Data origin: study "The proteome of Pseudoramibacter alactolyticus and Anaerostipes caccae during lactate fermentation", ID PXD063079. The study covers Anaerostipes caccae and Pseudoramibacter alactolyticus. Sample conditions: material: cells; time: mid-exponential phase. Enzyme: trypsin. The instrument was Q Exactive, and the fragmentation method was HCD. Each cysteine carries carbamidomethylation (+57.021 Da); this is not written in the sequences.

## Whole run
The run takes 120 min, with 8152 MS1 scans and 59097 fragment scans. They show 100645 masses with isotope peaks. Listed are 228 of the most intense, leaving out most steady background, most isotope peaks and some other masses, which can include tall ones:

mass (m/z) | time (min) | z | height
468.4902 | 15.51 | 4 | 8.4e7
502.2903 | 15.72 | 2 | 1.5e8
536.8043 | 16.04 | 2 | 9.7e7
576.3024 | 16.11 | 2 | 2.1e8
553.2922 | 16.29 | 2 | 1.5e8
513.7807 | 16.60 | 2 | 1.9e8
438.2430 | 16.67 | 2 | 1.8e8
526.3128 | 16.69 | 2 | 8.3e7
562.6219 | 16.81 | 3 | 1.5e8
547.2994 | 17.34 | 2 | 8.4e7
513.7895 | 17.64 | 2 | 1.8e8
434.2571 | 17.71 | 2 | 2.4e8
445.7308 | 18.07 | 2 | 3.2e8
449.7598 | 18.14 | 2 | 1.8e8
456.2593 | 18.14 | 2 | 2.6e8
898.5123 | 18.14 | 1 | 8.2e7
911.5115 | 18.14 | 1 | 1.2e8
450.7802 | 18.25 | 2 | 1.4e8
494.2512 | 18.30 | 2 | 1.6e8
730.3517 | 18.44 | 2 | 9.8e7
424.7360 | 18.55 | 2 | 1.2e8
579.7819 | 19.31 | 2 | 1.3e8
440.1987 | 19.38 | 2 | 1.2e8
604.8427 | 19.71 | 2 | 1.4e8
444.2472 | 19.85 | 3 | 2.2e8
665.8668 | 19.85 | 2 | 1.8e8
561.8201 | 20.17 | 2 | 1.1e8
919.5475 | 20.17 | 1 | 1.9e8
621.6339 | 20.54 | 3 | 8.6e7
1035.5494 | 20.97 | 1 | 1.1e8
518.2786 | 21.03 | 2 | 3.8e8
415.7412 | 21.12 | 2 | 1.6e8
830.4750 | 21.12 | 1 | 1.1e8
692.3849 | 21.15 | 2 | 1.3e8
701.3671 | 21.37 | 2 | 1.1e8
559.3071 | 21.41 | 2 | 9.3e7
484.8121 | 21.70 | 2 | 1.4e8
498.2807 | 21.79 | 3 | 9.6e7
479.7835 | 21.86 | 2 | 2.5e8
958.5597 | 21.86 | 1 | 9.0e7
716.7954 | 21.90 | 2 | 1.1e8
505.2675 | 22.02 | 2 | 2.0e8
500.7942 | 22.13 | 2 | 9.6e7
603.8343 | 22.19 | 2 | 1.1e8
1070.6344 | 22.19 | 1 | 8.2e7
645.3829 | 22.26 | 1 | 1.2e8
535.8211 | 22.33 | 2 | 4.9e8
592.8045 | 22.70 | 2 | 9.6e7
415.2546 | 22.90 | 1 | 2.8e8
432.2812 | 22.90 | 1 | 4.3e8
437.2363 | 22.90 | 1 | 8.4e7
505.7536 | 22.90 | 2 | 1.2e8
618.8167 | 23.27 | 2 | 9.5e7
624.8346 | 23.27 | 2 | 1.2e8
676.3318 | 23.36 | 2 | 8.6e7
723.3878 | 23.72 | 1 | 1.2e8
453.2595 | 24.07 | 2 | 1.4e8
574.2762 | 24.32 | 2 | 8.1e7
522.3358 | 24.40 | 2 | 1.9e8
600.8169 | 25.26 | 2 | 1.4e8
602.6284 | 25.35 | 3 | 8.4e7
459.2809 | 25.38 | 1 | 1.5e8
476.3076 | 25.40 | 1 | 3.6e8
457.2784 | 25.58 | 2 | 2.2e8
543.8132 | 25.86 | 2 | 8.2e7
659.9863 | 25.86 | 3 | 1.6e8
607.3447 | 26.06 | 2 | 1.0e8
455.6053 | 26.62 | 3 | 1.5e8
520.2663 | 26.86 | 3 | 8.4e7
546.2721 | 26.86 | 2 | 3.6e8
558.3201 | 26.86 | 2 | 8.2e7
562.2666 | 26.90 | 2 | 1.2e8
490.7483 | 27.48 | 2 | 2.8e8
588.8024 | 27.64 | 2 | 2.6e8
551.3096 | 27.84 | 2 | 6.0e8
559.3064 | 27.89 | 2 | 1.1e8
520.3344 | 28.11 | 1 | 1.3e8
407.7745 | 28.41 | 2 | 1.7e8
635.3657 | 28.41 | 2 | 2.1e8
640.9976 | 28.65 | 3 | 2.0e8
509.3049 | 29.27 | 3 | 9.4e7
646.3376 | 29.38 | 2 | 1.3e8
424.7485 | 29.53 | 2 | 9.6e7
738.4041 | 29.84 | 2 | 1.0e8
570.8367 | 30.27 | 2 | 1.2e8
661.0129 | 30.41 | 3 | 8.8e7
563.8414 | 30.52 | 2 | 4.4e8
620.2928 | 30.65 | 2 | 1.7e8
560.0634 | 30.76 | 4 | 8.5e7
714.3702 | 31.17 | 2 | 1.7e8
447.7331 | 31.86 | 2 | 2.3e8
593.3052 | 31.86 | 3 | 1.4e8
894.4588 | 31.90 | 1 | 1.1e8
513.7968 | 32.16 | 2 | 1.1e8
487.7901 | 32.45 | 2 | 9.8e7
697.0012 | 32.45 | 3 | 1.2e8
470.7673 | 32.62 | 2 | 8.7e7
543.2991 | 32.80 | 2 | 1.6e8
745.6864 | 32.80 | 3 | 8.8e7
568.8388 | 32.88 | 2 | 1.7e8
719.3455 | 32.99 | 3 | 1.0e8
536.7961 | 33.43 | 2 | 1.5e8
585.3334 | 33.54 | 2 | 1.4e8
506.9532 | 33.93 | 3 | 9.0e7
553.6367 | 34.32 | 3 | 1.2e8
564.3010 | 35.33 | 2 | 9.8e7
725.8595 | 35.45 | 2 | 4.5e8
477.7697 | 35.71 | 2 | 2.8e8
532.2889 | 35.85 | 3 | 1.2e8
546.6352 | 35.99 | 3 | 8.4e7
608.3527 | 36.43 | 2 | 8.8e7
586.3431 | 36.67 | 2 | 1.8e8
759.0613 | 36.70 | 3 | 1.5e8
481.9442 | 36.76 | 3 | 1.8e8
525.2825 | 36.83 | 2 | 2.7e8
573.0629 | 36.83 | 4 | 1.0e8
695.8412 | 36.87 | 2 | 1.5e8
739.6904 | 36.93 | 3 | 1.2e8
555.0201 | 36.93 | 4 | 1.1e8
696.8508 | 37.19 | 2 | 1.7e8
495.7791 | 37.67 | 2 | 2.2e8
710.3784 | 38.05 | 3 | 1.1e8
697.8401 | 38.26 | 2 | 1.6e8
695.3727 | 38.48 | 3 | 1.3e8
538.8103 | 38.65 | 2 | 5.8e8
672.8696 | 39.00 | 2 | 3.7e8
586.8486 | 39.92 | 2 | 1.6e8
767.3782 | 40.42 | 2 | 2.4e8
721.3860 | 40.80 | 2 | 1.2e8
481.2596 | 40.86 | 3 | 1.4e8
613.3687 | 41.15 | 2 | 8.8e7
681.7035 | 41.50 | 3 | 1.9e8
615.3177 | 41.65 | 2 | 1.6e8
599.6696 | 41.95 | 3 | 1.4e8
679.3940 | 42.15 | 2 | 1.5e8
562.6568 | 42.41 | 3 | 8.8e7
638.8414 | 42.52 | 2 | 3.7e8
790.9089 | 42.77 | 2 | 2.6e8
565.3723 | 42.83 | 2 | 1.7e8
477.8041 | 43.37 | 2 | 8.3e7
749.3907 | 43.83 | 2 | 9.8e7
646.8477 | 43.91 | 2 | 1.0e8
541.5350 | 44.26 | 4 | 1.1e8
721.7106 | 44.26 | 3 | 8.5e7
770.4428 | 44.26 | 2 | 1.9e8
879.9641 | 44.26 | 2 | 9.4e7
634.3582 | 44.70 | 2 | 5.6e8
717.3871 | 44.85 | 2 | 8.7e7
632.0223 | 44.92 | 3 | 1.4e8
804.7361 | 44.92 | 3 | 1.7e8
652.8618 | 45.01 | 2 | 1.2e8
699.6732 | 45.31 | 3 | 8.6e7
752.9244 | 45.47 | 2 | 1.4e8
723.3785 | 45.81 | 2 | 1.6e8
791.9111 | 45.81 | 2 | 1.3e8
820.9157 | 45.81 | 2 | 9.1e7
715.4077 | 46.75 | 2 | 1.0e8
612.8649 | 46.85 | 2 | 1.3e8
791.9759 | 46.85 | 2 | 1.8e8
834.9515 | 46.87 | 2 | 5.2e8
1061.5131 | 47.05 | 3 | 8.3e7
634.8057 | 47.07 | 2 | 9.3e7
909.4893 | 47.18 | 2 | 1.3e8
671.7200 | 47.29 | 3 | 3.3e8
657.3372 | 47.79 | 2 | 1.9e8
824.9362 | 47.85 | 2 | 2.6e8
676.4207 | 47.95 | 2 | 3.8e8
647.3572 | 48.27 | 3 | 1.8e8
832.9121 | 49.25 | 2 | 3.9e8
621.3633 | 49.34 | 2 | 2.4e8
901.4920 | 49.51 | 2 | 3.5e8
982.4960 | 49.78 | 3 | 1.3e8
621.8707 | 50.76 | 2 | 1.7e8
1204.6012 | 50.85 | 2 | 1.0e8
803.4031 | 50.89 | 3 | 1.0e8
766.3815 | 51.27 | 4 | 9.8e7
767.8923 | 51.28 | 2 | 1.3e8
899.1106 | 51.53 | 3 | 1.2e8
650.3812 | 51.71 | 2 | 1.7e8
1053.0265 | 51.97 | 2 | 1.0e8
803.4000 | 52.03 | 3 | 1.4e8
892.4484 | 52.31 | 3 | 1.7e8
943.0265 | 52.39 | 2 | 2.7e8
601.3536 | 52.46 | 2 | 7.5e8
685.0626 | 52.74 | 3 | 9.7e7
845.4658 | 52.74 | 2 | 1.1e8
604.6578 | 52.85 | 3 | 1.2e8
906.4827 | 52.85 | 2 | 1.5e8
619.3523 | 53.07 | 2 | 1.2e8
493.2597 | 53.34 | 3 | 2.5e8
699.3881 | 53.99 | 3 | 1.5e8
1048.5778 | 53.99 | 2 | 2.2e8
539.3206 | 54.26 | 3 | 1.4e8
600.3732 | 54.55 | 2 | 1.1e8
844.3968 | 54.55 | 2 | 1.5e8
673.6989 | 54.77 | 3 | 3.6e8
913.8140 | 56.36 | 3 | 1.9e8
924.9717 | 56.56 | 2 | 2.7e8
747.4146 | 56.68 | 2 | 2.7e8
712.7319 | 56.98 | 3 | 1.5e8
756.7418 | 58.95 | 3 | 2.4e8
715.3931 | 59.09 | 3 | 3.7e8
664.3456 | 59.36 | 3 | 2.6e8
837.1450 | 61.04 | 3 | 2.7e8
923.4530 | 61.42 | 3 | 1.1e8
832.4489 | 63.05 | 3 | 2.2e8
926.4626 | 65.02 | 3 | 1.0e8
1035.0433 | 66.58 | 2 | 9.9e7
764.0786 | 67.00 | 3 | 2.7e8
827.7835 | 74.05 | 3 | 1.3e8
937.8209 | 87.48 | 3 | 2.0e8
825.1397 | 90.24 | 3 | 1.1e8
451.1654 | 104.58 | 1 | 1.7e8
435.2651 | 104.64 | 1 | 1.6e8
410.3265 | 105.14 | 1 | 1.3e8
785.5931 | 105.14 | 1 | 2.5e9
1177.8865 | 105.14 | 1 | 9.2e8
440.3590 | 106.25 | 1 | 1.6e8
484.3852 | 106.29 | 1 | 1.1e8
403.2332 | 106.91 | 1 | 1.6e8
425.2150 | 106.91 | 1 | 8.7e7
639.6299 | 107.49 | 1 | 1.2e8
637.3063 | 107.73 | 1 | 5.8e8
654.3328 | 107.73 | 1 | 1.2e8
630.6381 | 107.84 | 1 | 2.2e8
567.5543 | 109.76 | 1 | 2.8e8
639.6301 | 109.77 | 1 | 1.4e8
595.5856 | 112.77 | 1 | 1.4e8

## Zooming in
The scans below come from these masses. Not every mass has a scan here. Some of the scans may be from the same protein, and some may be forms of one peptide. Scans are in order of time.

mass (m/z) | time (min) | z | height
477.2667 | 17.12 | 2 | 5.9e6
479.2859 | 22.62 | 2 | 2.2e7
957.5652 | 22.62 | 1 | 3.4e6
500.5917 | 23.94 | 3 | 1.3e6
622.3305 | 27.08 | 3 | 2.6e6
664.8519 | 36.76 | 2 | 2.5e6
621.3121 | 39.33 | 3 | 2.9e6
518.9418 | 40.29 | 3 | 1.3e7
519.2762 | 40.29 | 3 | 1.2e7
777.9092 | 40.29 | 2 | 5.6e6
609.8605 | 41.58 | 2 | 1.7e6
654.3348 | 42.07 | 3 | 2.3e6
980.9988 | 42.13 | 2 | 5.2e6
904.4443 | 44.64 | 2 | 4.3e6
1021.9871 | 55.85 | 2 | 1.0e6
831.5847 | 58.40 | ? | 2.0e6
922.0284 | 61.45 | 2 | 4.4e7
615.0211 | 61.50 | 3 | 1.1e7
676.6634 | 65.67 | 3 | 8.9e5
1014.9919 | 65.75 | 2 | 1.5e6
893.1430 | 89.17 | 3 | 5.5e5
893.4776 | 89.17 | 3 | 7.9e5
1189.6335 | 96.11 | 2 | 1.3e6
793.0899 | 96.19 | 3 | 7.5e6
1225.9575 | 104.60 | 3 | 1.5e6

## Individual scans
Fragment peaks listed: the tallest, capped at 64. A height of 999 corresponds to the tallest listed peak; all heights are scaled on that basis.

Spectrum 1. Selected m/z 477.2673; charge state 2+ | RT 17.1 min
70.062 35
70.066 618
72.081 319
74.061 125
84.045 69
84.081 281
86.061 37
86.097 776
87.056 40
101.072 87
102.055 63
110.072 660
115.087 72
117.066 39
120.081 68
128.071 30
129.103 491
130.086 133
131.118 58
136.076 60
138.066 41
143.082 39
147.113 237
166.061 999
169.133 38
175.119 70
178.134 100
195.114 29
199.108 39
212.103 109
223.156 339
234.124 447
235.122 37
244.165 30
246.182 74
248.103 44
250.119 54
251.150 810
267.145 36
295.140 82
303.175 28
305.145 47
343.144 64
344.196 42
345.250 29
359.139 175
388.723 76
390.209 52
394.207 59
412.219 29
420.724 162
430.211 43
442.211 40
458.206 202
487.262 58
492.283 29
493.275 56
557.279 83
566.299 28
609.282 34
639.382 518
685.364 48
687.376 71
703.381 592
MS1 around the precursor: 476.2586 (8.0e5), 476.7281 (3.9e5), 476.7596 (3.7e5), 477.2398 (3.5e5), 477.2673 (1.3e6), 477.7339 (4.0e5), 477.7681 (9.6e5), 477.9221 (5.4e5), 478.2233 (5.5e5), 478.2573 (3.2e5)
Marked peaks:
m/z 70.07: imm P
m/z 72.08: imm V
m/z 84.08: imm K-17
m/z 86.10: imm L/I
m/z 87.06: imm N
m/z 110.07: imm H
m/z 129.10: y(1)-18
m/z 130.09: y(1)-17
m/z 147.11: y(1)
m/z 212.10: internal PN
m/z 223.16: a(2)
m/z 246.18: y(2)
m/z 251.15: b(2)
m/z 305.15: b(5)^2
m/z 345.25: y(3)
m/z 359.14: internal PNM[Oxidation]
m/z 388.72: y(7)-64^2
m/z 420.72: y(7)^2
m/z 458.21: internal PNM[Oxidation]V
m/z 492.28: y(4)
m/z 557.28: internal PNM[Oxidation]VV
m/z 609.28: b(5)
m/z 639.38: y(6)-64
m/z 703.38: y(6)
Candidates:
- IHPNM[Oxidation]VVK (prob. 99%)

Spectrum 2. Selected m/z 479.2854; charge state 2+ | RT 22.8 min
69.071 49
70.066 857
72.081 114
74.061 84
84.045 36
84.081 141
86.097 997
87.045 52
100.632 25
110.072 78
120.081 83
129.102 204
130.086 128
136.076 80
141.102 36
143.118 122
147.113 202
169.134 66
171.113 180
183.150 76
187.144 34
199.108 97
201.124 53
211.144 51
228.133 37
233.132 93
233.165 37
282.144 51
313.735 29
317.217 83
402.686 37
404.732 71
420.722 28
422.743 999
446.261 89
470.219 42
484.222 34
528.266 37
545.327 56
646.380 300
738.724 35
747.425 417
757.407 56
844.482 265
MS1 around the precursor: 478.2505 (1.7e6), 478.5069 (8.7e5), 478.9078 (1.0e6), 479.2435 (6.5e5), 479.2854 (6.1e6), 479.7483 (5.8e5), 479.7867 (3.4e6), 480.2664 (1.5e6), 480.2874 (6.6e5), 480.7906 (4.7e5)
Marked peaks:
m/z 70.07: imm P
m/z 72.08: imm V
m/z 74.06: imm T
m/z 84.05: imm E-18
m/z 84.08: imm K-17
m/z 86.10: imm L/I
m/z 129.10: y(1)-18
m/z 130.09: y(1)-17
m/z 143.12: internal GL-28
m/z 147.11: y(1)
m/z 171.11: internal GL
m/z 183.15: a(2)
m/z 199.11: internal PT
m/z 201.12: internal TV
m/z 211.14: b(2)
m/z 317.22: y(3)
m/z 422.74: y(8)^2
m/z 446.26: y(4)
m/z 528.27: internal PTTVE
m/z 545.33: y(5)
m/z 646.38: y(6)
m/z 747.43: y(7)
m/z 844.48: y(8)
Candidates:
- IPTTVEGLK (prob. 99%)

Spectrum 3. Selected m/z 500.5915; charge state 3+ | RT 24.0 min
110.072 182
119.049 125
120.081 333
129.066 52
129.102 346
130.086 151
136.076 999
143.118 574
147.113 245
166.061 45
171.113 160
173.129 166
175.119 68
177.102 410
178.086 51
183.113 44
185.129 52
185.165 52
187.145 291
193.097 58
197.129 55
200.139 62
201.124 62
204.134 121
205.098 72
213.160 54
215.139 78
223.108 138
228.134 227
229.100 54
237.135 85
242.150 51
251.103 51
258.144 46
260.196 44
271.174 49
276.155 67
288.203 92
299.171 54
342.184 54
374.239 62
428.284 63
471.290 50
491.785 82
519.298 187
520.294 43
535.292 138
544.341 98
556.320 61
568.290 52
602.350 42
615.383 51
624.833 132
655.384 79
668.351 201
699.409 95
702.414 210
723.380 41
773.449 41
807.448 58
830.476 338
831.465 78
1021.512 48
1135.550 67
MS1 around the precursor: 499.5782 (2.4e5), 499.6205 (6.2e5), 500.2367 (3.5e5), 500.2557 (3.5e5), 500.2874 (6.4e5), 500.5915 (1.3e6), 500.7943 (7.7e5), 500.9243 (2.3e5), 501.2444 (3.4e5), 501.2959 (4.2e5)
Marked peaks:
m/z 129.10: y(1)-18
m/z 130.09: y(1)-17
m/z 136.08: imm Y
m/z 147.11: y(1)
m/z 223.11: a(2)
m/z 251.10: b(2)
m/z 258.14: y(2)-18
m/z 276.16: y(2)
m/z 568.29: y(9)^2
m/z 624.83: y(10)^2
m/z 668.35: y(11)^2
Candidates:
- YSLNSYREPLEK via the M+1 peak (prob. 95%)

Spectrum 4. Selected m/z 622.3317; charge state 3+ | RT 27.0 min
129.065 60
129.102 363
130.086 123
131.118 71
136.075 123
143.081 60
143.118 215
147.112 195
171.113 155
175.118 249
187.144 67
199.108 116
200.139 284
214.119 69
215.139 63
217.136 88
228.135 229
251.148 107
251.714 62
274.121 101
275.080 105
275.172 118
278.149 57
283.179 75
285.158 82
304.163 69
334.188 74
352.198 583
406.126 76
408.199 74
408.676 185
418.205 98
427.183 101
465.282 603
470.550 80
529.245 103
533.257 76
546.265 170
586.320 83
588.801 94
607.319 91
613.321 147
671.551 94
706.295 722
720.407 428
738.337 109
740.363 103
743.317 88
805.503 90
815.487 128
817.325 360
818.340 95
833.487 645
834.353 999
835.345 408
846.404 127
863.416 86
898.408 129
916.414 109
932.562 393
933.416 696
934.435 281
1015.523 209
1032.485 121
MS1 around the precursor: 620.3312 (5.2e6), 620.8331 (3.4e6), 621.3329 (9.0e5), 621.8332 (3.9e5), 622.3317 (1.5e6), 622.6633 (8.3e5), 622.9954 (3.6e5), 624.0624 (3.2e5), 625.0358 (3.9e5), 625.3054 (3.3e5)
Marked peaks:
m/z 143.12: internal GI-28
m/z 171.11: internal GI
m/z 175.12: y(1)
m/z 187.14: a(2)
m/z 199.11: internal PT
m/z 200.14: internal VQ-28
m/z 215.14: b(2)
m/z 228.14: internal VQ
m/z 251.15: internal HI
m/z 304.16: y(2)
m/z 334.19: b(3)-18
m/z 352.20: b(3)
m/z 408.68: y(6)-18^2
m/z 418.21: y(3)
m/z 465.28: b(4)
m/z 529.25: y(4)-17
m/z 546.27: y(4)
m/z 706.30: y(5)
m/z 720.41: b(7)
m/z 815.49: b(8)-18
m/z 817.33: y(6)-17
m/z 833.49: b(8)
m/z 834.35: y(6)
m/z 932.56: b(9)
m/z 933.42: y(7)
m/z 1032.49: y(8)
Candidates:
- ITHIPTGIVVQCQNER (prob. 99%)

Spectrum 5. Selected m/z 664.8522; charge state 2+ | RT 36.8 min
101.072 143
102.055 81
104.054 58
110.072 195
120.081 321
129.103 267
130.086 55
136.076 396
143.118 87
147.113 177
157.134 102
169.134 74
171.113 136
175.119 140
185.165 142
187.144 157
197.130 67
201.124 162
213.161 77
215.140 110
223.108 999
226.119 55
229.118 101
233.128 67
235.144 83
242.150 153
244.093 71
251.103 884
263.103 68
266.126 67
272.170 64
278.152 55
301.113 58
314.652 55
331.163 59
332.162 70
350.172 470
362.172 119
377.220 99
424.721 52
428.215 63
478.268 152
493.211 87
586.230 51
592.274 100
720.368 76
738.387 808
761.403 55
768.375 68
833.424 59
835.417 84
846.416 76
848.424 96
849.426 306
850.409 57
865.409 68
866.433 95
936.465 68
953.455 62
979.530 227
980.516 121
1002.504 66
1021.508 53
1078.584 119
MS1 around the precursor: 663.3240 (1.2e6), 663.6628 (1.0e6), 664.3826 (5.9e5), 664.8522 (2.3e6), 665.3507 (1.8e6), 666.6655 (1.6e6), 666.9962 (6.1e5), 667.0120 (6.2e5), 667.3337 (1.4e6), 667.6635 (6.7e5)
Marked peaks:
m/z 101.07: imm Q
m/z 104.05: imm M
m/z 129.10: y(1)-18
m/z 130.09: y(1)-17
m/z 136.08: imm Y
m/z 147.11: y(1)
m/z 185.17: internal VL-28
m/z 213.16: internal VL
m/z 223.11: a(2)
m/z 226.12: internal QP
m/z 242.15: internal LQ
m/z 251.10: b(2)
m/z 332.16: b(3)-18
m/z 350.17: b(3)
m/z 362.17: internal PYT
m/z 377.22: y(3)
m/z 424.72: y(7)-18^2
m/z 478.27: y(4)
m/z 493.21: internal PYTM
m/z 720.37: y(6)-18
m/z 738.39: y(6)
m/z 833.42: b(7)-18
m/z 848.42: y(7)-18
m/z 849.43: y(7)-17
m/z 866.43: y(7)
m/z 979.53: y(8)
m/z 1078.58: y(9)
Candidates:
- SYVLQPYTMVK (prob. 99%)

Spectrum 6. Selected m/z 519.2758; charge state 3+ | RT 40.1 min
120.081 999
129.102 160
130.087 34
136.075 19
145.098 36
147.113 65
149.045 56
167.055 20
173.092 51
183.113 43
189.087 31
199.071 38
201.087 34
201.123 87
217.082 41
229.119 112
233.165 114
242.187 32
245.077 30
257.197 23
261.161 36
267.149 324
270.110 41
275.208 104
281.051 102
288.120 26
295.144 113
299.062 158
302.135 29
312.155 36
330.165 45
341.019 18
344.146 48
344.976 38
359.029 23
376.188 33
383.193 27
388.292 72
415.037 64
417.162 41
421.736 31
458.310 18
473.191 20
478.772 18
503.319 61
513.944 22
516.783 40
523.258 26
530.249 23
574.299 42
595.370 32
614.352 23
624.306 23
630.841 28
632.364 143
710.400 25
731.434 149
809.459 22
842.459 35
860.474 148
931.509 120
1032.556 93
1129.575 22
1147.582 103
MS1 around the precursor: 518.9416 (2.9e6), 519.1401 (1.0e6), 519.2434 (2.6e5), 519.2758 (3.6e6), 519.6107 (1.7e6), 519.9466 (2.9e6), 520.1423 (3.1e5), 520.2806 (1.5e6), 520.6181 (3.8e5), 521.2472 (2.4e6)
Marked peaks:
m/z 120.08: imm F
m/z 129.10: y(1)-18
m/z 130.09: y(1)-17
m/z 145.10: internal TA-28
m/z 147.11: y(1)
m/z 173.09: internal TA
m/z 189.09: internal DT-28
m/z 199.07: internal DT-18
m/z 201.09: internal AE
m/z 201.12: internal LD-28
m/z 217.08: internal DT
m/z 229.12: internal LD
m/z 233.17: internal FL-28
m/z 242.19: internal IK
m/z 245.08: internal ED
m/z 257.20: y(2)-18
m/z 261.16: internal FL
m/z 267.15: a(2)
m/z 270.11: internal DTA-18
m/z 275.21: y(2)
m/z 288.12: internal DTA
m/z 295.14: b(2)
m/z 302.14: internal TAE
m/z 312.16: internal LDT-18
m/z 330.17: internal LDT
m/z 344.15: internal VED
m/z 376.19: internal FLD
m/z 388.29: y(3)
m/z 417.16: internal DTAE
m/z 421.74: y(7)-18^2
m/z 473.19: internal EVED
m/z 503.32: y(4)
m/z 516.78: y(9)^2
m/z 523.26: b(4)
m/z 574.30: y(10)^2
m/z 614.35: y(5)-18
m/z 624.31: b(5)
m/z 630.84: y(11)^2
m/z 632.36: y(5)
m/z 731.43: y(6)
m/z 842.46: y(7)-18
m/z 860.47: y(7)
m/z 931.51: y(8)
m/z 1032.56: y(9)
m/z 1129.58: y(10)-18
m/z 1147.58: y(10)
Candidates:
- FFLDTAEVEDIKK via the M+1 peak (prob. 99%)

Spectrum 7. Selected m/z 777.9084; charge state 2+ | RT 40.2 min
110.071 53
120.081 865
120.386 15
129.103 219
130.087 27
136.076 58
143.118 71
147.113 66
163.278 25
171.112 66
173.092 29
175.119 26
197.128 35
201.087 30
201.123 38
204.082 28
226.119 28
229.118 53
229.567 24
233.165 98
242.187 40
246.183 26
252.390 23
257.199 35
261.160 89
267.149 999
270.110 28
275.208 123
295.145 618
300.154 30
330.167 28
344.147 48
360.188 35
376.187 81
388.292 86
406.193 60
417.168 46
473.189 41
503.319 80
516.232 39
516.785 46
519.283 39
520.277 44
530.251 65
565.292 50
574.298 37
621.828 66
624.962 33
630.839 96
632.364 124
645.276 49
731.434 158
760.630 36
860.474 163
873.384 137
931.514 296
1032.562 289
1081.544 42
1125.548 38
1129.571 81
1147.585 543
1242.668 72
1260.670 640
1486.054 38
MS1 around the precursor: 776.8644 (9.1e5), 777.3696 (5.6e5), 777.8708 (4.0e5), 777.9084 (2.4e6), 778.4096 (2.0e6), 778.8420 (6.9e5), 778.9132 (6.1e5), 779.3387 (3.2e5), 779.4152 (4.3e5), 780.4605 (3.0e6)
Marked peaks:
m/z 120.08: imm F
m/z 129.10: y(1)-18
m/z 130.09: y(1)-17
m/z 147.11: y(1)
m/z 173.09: internal TA
m/z 201.09: internal AE
m/z 201.12: internal LD-28
m/z 229.12: internal LD
m/z 233.17: internal FL-28
m/z 242.19: internal IK
m/z 257.20: y(2)-18
m/z 261.16: internal FL
m/z 267.15: a(2)
m/z 275.21: y(2)
m/z 295.15: b(2)
m/z 300.15: internal AEV
m/z 330.17: internal LDT
m/z 344.15: internal VED
m/z 376.19: internal FLD
m/z 388.29: y(3)
m/z 473.19: internal EVED
m/z 503.32: y(4)
m/z 516.79: y(9)^2
m/z 565.29: y(10)-18^2
m/z 574.30: y(10)^2
m/z 621.83: y(11)-18^2
m/z 630.84: y(11)^2
m/z 632.36: y(5)
m/z 731.43: y(6)
m/z 860.47: y(7)
m/z 931.51: y(8)
m/z 1032.56: y(9)
m/z 1129.57: y(10)-18
m/z 1147.59: y(10)
m/z 1242.67: y(11)-18
m/z 1260.67: y(11)
Candidates:
- FFLDTAEVEDIKK (prob. 99%)

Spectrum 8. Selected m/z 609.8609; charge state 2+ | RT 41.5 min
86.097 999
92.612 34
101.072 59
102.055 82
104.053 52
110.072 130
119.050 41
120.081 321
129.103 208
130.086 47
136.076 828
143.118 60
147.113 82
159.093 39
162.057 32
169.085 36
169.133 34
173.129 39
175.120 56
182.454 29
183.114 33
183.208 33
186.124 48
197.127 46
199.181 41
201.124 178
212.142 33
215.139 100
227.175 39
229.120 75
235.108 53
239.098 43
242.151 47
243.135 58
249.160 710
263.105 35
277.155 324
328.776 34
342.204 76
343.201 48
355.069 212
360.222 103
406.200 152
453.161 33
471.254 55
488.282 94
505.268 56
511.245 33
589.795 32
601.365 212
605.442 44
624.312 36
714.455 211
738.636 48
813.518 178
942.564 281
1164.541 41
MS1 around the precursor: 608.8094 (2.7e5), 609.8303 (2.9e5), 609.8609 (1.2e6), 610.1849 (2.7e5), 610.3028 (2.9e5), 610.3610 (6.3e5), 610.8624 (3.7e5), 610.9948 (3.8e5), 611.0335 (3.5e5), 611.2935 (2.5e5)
Marked peaks:
m/z 86.10: imm L/I
m/z 101.07: imm Q
m/z 102.06: imm E
m/z 129.10: y(1)-18
m/z 130.09: y(1)-17
m/z 136.08: imm Y
m/z 147.11: y(1)
m/z 199.18: internal IL-28
m/z 201.12: internal EV-28
m/z 215.14: internal LE-28
m/z 227.18: internal IL
m/z 229.12: internal EV
m/z 242.15: internal LQ
m/z 243.14: internal LE
m/z 249.16: a(2)
m/z 277.16: b(2)
m/z 342.20: internal LEV
m/z 343.20: y(3)-17
m/z 360.22: y(3)
m/z 406.20: b(3)
m/z 471.25: y(4)-17
m/z 488.28: y(4)
m/z 505.27: b(4)
m/z 601.37: y(5)
m/z 714.46: y(6)
m/z 813.52: y(7)
m/z 942.56: y(8)
Candidates:
- YLEVILQNVK (prob. 99%)

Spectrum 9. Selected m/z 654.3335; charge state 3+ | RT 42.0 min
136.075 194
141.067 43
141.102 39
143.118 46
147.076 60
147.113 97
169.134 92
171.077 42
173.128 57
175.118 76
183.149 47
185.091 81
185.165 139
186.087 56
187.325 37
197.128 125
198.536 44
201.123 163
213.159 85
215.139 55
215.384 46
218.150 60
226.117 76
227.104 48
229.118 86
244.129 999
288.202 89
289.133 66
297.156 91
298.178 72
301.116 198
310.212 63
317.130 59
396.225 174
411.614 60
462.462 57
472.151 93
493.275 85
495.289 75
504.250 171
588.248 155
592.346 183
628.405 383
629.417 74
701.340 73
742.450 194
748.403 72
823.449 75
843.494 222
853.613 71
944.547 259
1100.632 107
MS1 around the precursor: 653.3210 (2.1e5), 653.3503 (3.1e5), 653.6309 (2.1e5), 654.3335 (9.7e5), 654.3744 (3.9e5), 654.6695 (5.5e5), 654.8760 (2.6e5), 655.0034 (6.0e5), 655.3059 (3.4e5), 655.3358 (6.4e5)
Marked peaks:
m/z 147.11: y(1)
m/z 186.09: b(2)
m/z 201.12: y(2)-17
m/z 218.15: y(2)
m/z 298.18: internal PSL
m/z 301.12: b(3)
m/z 317.13: internal CGV
m/z 472.15: b(5)-17
m/z 588.25: b(6)
m/z 628.41: y(6)
m/z 701.34: b(7)
m/z 742.45: y(7)
m/z 843.49: y(8)
m/z 944.55: y(9)
m/z 1100.63: y(11)
Candidates:
- ANDMGVICGVTTNPSLIAK (prob. 99%)

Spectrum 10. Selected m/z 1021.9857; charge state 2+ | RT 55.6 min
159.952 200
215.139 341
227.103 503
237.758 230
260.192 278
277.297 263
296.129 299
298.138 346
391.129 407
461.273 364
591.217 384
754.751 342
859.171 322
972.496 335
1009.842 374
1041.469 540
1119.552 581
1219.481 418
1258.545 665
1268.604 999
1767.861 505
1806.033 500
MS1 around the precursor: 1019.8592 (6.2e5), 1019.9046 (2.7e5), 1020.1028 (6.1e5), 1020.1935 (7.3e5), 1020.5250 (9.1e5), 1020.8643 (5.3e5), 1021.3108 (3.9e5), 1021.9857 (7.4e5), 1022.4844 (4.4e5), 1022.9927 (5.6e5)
Marked peaks:
m/z 391.13: b(4)
m/z 1268.60: y(10)
m/z 1767.86: y(15)
Candidates:
- M[Oxidation]GADIATVPYNVIEQM[Oxidation]MK (prob. 35%)
- M[Oxidation]GADIATVPYNVIEQMM[Oxidation]K (prob. 25%)
Positional isomers that this scan does not fully resolve.

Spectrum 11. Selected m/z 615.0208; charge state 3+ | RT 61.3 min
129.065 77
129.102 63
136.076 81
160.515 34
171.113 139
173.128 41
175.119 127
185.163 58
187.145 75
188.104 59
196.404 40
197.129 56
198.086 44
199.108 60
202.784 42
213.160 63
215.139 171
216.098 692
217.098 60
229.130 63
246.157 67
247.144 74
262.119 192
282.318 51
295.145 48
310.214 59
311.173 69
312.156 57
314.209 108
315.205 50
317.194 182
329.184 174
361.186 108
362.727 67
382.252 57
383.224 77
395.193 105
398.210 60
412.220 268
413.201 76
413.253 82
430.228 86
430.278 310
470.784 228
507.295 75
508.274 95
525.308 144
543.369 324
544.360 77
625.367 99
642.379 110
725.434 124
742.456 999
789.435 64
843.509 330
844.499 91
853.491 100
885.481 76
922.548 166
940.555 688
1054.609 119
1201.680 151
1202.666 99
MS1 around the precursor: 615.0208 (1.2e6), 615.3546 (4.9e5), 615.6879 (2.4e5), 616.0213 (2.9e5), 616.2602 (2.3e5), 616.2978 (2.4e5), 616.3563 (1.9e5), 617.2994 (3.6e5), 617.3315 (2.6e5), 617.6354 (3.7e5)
Marked peaks:
m/z 171.11: internal PT-28
m/z 175.12: y(1)
m/z 185.16: internal LV-28
m/z 187.15: internal LT-28
m/z 188.10: a(2)
m/z 197.13: internal LT-18
m/z 198.09: b(2)-18
m/z 199.11: internal PT
m/z 213.16: internal LV
m/z 215.14: internal LT
m/z 216.10: b(2)
m/z 229.13: y(2)-17
m/z 246.16: y(2)
m/z 247.14: internal VF
m/z 262.12: internal FN
m/z 311.17: b(3)-18
m/z 312.16: b(3)-17
m/z 314.21: internal TLV
m/z 317.19: y(3)
m/z 329.18: b(3)
m/z 361.19: internal VFN
m/z 412.22: b(4)-18
m/z 413.20: b(4)-17
m/z 413.25: y(4)-17
m/z 430.23: b(4)
m/z 430.28: y(4)
m/z 470.78: y(9)^2
m/z 525.31: b(5)-18
m/z 543.37: y(5)
m/z 625.37: b(6)-17
m/z 642.38: b(6)
m/z 725.43: y(7)-17
m/z 742.46: y(7)
m/z 843.51: y(8)
m/z 885.48: b(8)-18
m/z 922.55: y(9)-18
m/z 940.56: y(9)
m/z 1054.61: y(10)
m/z 1201.68: y(11)
Candidates:
- TNLTLVFNPTQALLAAR (prob. 99%)

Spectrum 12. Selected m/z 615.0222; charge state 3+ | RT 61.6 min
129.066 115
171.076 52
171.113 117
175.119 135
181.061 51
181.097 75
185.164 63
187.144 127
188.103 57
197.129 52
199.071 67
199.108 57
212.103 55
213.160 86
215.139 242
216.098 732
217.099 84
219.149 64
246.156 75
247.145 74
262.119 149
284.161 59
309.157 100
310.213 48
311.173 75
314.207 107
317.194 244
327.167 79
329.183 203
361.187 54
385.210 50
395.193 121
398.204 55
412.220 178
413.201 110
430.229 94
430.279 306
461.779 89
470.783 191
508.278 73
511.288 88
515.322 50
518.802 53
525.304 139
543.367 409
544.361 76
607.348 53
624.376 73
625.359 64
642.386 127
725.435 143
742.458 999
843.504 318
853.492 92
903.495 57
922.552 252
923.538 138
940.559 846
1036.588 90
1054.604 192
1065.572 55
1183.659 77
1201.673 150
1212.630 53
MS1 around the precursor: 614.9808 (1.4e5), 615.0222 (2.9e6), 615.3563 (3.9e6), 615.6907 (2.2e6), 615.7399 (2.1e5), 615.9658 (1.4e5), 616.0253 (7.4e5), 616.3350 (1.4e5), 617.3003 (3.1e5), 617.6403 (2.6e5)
The same precursor as scan 11 and at about the same time. Shared peaks include scan 11's y(4), y(5), y(7), y(8), y(9), y(9)^2, y(10) and y(11).
Marked peaks:
m/z 171.11: internal PT-28
m/z 175.12: y(1)
m/z 181.10: internal PT-18
m/z 185.16: internal LV-28
m/z 187.14: internal LT-28
m/z 188.10: a(2)
m/z 197.13: internal LT-18
m/z 199.07: b(2)-17
m/z 199.11: internal PT
m/z 212.10: internal NP
m/z 213.16: internal LV
m/z 215.14: internal LT
m/z 216.10: b(2)
m/z 217.10: b(2) 13C
m/z 219.15: internal VF-28
m/z 246.16: y(2)
m/z 247.15: internal VF
m/z 262.12: internal FN
m/z 309.16: internal PTQ-18
m/z 311.17: b(3)-18
m/z 314.21: internal TLV
m/z 317.19: y(3)
m/z 327.17: internal PTQ
m/z 329.18: b(3)
m/z 361.19: internal VFN
m/z 398.20: internal PTQA
m/z 412.22: b(4)-18
m/z 413.20: b(4)-17
m/z 430.23: b(4)
m/z 430.28: y(4)
m/z 461.78: y(9)-18^2
m/z 470.78: y(9)^2
m/z 511.29: internal PTQAL
m/z 518.80: y(10)-18^2
m/z 525.30: b(5)-18
m/z 543.37: y(5)
m/z 624.38: b(6)-18
m/z 625.36: b(6)-17
m/z 642.39: b(6)
m/z 725.44: y(7)-17
m/z 742.46: y(7)
m/z 843.50: y(8)
m/z 903.50: b(8)
m/z 922.55: y(9)-18
m/z 923.54: y(9)-17
m/z 940.56: y(9)
m/z 1036.59: y(10)-18
m/z 1054.60: y(10)
m/z 1183.66: y(11)-18
m/z 1201.67: y(11)
m/z 1212.63: b(11)-17
Candidates:
- TNLTLVFNPTQALLAAR (prob. 99%)

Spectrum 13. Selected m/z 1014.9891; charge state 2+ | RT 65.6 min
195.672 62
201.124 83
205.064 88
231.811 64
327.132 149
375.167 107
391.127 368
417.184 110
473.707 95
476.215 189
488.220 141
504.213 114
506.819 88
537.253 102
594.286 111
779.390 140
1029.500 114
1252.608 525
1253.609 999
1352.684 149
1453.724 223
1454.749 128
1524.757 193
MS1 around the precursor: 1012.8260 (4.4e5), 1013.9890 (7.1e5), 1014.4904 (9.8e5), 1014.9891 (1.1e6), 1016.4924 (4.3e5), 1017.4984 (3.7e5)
Marked peaks:
m/z 201.12: internal TV
m/z 205.06: b(2)
m/z 327.13: b(4)-64
m/z 391.13: b(4)
m/z 504.21: b(5)
m/z 537.25: y(4)
m/z 779.39: y(6)
m/z 1253.61: y(10)
m/z 1352.68: y(11)
m/z 1453.72: y(12)
m/z 1524.76: y(13)
Candidates:
- M[Oxidation]GADIATVPYN[Deamidated]VIEQMMK via the M+1 peak (prob. 50%)
- M[Oxidation]GADIATVPYNVIEQMMK via the M+2 peak (prob. 40%)
The extra dalton could be deamidation or an isotope peak.

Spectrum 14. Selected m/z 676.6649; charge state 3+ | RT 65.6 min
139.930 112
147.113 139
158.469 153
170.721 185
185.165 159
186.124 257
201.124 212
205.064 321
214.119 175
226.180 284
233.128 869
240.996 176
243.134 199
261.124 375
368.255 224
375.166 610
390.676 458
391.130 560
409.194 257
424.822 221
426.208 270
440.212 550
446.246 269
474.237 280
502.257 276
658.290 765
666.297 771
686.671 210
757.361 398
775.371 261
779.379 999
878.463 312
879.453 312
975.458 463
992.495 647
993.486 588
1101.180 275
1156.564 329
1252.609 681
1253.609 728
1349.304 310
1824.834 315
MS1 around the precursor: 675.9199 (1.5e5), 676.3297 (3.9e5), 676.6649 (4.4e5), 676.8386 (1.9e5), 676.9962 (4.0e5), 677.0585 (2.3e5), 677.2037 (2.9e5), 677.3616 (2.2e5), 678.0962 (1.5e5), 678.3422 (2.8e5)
Marked peaks:
m/z 147.11: y(1)
m/z 186.12: internal NV-28
m/z 201.12: internal TV
m/z 205.06: b(2)
m/z 214.12: internal NV
m/z 243.13: internal IE
m/z 261.12: y(2)-17
m/z 375.17: internal PYN
m/z 391.13: b(4)
m/z 409.19: y(3)
m/z 440.21: b(5)-64
m/z 474.24: internal VPYN
m/z 658.29: b(7)-18
m/z 666.30: y(5)
m/z 757.36: b(8)-18
m/z 775.37: b(8)
m/z 779.38: y(6)
m/z 878.46: y(7)
m/z 975.46: y(8)-17
m/z 992.50: y(8)
m/z 1252.61: y(10)
m/z 1253.61: y(10) 13C
Candidates:
- M[Oxidation]GADIATVPYNVIEQMMK via the M+1 peak (prob. 99%)

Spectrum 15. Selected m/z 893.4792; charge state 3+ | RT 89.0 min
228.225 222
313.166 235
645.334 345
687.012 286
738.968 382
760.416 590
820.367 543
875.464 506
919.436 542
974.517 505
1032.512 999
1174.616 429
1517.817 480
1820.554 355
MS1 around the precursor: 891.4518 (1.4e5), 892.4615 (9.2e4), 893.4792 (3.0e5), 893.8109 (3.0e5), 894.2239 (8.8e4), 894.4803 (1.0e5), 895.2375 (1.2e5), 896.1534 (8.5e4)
Marked peaks:
m/z 645.33: b(11)^2
m/z 760.42: y(8)
m/z 820.37: b(7)
m/z 875.46: y(9)
m/z 919.44: b(8)
m/z 974.52: y(10)
m/z 1032.51: b(9)
m/z 1174.62: y(12)
m/z 1517.82: y(15)
Candidates:
- SGRQFEDVIKEITSIVDGAISGEVK via the M+1 peak (prob. 90%)

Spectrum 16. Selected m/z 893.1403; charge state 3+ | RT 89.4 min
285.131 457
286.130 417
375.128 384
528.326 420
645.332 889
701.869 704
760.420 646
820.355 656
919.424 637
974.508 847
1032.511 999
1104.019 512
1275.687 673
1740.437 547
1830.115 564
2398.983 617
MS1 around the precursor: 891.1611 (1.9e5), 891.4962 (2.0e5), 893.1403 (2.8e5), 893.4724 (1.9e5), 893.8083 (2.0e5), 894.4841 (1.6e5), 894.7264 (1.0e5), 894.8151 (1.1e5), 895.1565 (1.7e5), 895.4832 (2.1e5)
Marked peaks:
m/z 645.33: b(11)^2
m/z 701.87: b(12)^2
m/z 760.42: y(8)
m/z 820.36: b(7)
m/z 919.42: b(8)
m/z 974.51: y(10)
m/z 1032.51: b(9)
m/z 1275.69: y(13)
Candidates:
- SGRQFEDVIKEITSIVDGAISGEVK (prob. 90%)

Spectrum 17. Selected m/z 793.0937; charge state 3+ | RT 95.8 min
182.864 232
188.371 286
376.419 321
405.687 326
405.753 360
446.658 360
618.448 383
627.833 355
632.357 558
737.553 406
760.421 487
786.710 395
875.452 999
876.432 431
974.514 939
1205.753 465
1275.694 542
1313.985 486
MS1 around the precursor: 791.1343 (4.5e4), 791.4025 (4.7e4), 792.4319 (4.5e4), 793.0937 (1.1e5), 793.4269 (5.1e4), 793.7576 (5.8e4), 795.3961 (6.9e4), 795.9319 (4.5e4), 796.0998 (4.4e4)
Relative to scan 16, the neutral mass is about 300.14 Da lighter. Shared peaks include scan 16's y(8), y(10) and y(13).
Marked peaks:
m/z 632.36: y(6)
m/z 760.42: y(8)
m/z 875.45: y(9)
m/z 974.51: y(10)
m/z 1275.69: y(13)
Candidates:
- QFEDVIKEITSIVDGAISGEVK (prob. 60%)

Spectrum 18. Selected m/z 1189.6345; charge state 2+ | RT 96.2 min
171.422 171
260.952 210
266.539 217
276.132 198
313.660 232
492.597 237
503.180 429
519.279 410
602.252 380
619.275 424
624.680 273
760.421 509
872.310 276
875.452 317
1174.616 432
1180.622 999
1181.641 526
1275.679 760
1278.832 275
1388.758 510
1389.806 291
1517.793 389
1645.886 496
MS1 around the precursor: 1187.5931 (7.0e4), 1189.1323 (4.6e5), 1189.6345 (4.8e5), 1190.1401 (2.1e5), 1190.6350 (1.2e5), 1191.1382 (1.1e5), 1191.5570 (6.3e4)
Marked peaks:
m/z 276.13: b(2)
m/z 503.18: b(4)-17
m/z 519.28: y(5)
m/z 602.25: b(5)-17
m/z 619.28: b(5)
m/z 760.42: y(8)
m/z 875.45: y(9)
m/z 1174.62: y(12)
m/z 1180.62: parent-17^2
m/z 1275.68: y(13)
m/z 1388.76: y(14)
m/z 1517.79: y(15)
m/z 1645.89: y(16)
Candidates:
- QFEDVIKEITSIVDGAISGEVK via the M+1 peak (prob. 90%)

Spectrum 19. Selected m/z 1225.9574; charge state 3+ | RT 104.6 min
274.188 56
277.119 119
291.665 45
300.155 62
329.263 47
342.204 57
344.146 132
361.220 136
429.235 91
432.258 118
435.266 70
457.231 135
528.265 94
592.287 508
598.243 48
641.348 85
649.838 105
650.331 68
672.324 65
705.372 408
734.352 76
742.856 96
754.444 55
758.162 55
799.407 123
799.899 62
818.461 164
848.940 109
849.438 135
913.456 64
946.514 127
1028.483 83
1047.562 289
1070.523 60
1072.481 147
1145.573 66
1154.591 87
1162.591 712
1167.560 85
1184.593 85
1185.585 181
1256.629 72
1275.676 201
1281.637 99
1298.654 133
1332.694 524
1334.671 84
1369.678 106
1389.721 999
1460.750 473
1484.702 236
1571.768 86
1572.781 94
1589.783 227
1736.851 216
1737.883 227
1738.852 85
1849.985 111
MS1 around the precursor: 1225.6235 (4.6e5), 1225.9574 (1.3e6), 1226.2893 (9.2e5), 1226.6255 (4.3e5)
Marked peaks:
m/z 274.19: y(2)
m/z 277.12: internal FE
m/z 300.16: internal IAD
m/z 342.20: internal LDL
m/z 344.15: b(3)
m/z 361.22: y(3)
m/z 429.24: a(4)
m/z 432.26: y(4)
m/z 457.23: b(4)
m/z 592.29: y(5)
m/z 672.32: b(6)
m/z 705.37: y(6)
m/z 818.46: y(7)
m/z 946.51: y(8)
m/z 1047.56: y(9)
m/z 1072.48: b(10)
m/z 1145.57: y(10)-17
m/z 1162.59: y(10)
m/z 1167.56: b(11)-18
m/z 1275.68: y(11)
m/z 1281.64: b(12)-17
m/z 1298.65: b(12)
m/z 1332.69: y(12)
m/z 1369.68: b(13)
m/z 1389.72: y(13)
m/z 1460.75: y(14)
m/z 1484.70: b(14)
m/z 1571.77: y(15)-18
m/z 1572.78: y(15)-17
m/z 1589.78: y(15)
m/z 1736.85: y(16)
Candidates:
- LDDISQN[Deamidated]GLDLIADIVEIFEAGGIDTQIICASVR via the M+1 peak (prob. 90%)

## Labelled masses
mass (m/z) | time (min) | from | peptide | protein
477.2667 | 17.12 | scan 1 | IHPNM[Oxidation]VVK | tal
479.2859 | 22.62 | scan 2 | IPTTVEGLK | tal
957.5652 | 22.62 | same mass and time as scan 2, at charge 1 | IPTTVEGLK | tal
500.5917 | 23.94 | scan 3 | YSLNSYREPLEK via the M+1 peak | prfB
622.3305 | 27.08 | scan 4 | ITHIPTGIVVQCQNER | prfB
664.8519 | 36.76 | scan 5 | SYVLQPYTMVK | prfB
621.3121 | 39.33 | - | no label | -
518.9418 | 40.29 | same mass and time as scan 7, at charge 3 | FFLDTAEVEDIKK | tal
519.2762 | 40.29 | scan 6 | FFLDTAEVEDIKK via the M+1 peak | tal
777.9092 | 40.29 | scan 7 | FFLDTAEVEDIKK | tal
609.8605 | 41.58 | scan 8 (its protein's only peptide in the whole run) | YLEVILQNVK | Histidinol-phosphatase (B0MGD5) (rests on one peptide)
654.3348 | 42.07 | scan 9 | ANDMGVICGVTTNPSLIAK | tal
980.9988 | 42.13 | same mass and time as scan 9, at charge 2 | ANDMGVICGVTTNPSLIAK | tal
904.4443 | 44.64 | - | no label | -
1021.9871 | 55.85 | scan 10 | M[Oxidation]GADIATVPYNVIEQM[Oxidation]MK (only a guess) | tal, if the peptide is right
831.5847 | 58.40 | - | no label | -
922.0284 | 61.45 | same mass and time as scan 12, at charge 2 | TNLTLVFNPTQALLAAR | tal
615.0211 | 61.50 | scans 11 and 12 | TNLTLVFNPTQALLAAR | tal
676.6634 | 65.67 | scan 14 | M[Oxidation]GADIATVPYNVIEQMMK via the M+1 peak | tal
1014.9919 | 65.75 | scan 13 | M[Oxidation]GADIATVPYN[Deamidated]VIEQMMK via the M+1 peak (uncertain) | tal
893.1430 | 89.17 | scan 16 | SGRQFEDVIKEITSIVDGAISGEVK | tal
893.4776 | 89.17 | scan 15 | SGRQFEDVIKEITSIVDGAISGEVK via the M+1 peak | tal
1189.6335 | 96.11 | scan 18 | QFEDVIKEITSIVDGAISGEVK via the M+1 peak | tal
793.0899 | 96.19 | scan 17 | QFEDVIKEITSIVDGAISGEVK (uncertain) | tal, if the peptide is right
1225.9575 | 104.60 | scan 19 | LDDISQN[Deamidated]GLDLIADIVEIFEAGGIDTQIICASVR via the M+1 peak | tal

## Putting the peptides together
- Scans 1, 2, 6, 7, 9, 11, 12, 13, 14, 15, 16, 18 and 19: 9 peptides of Probable transaldolase (tal, B0MBN2, Anaerostipes caccae). These scans cover residues 3-59, 78-94, 106-122, 135-168 and 179-196 of its 217 residues. Scans 10 and 17 may belong here too.
- Scans 3, 4 and 5: 3 peptides of Peptide chain release factor 2 (prfB, B0MH01, Anaerostipes caccae). These scans cover residues 9-20, 263-278 and 325-335 of its 367 residues.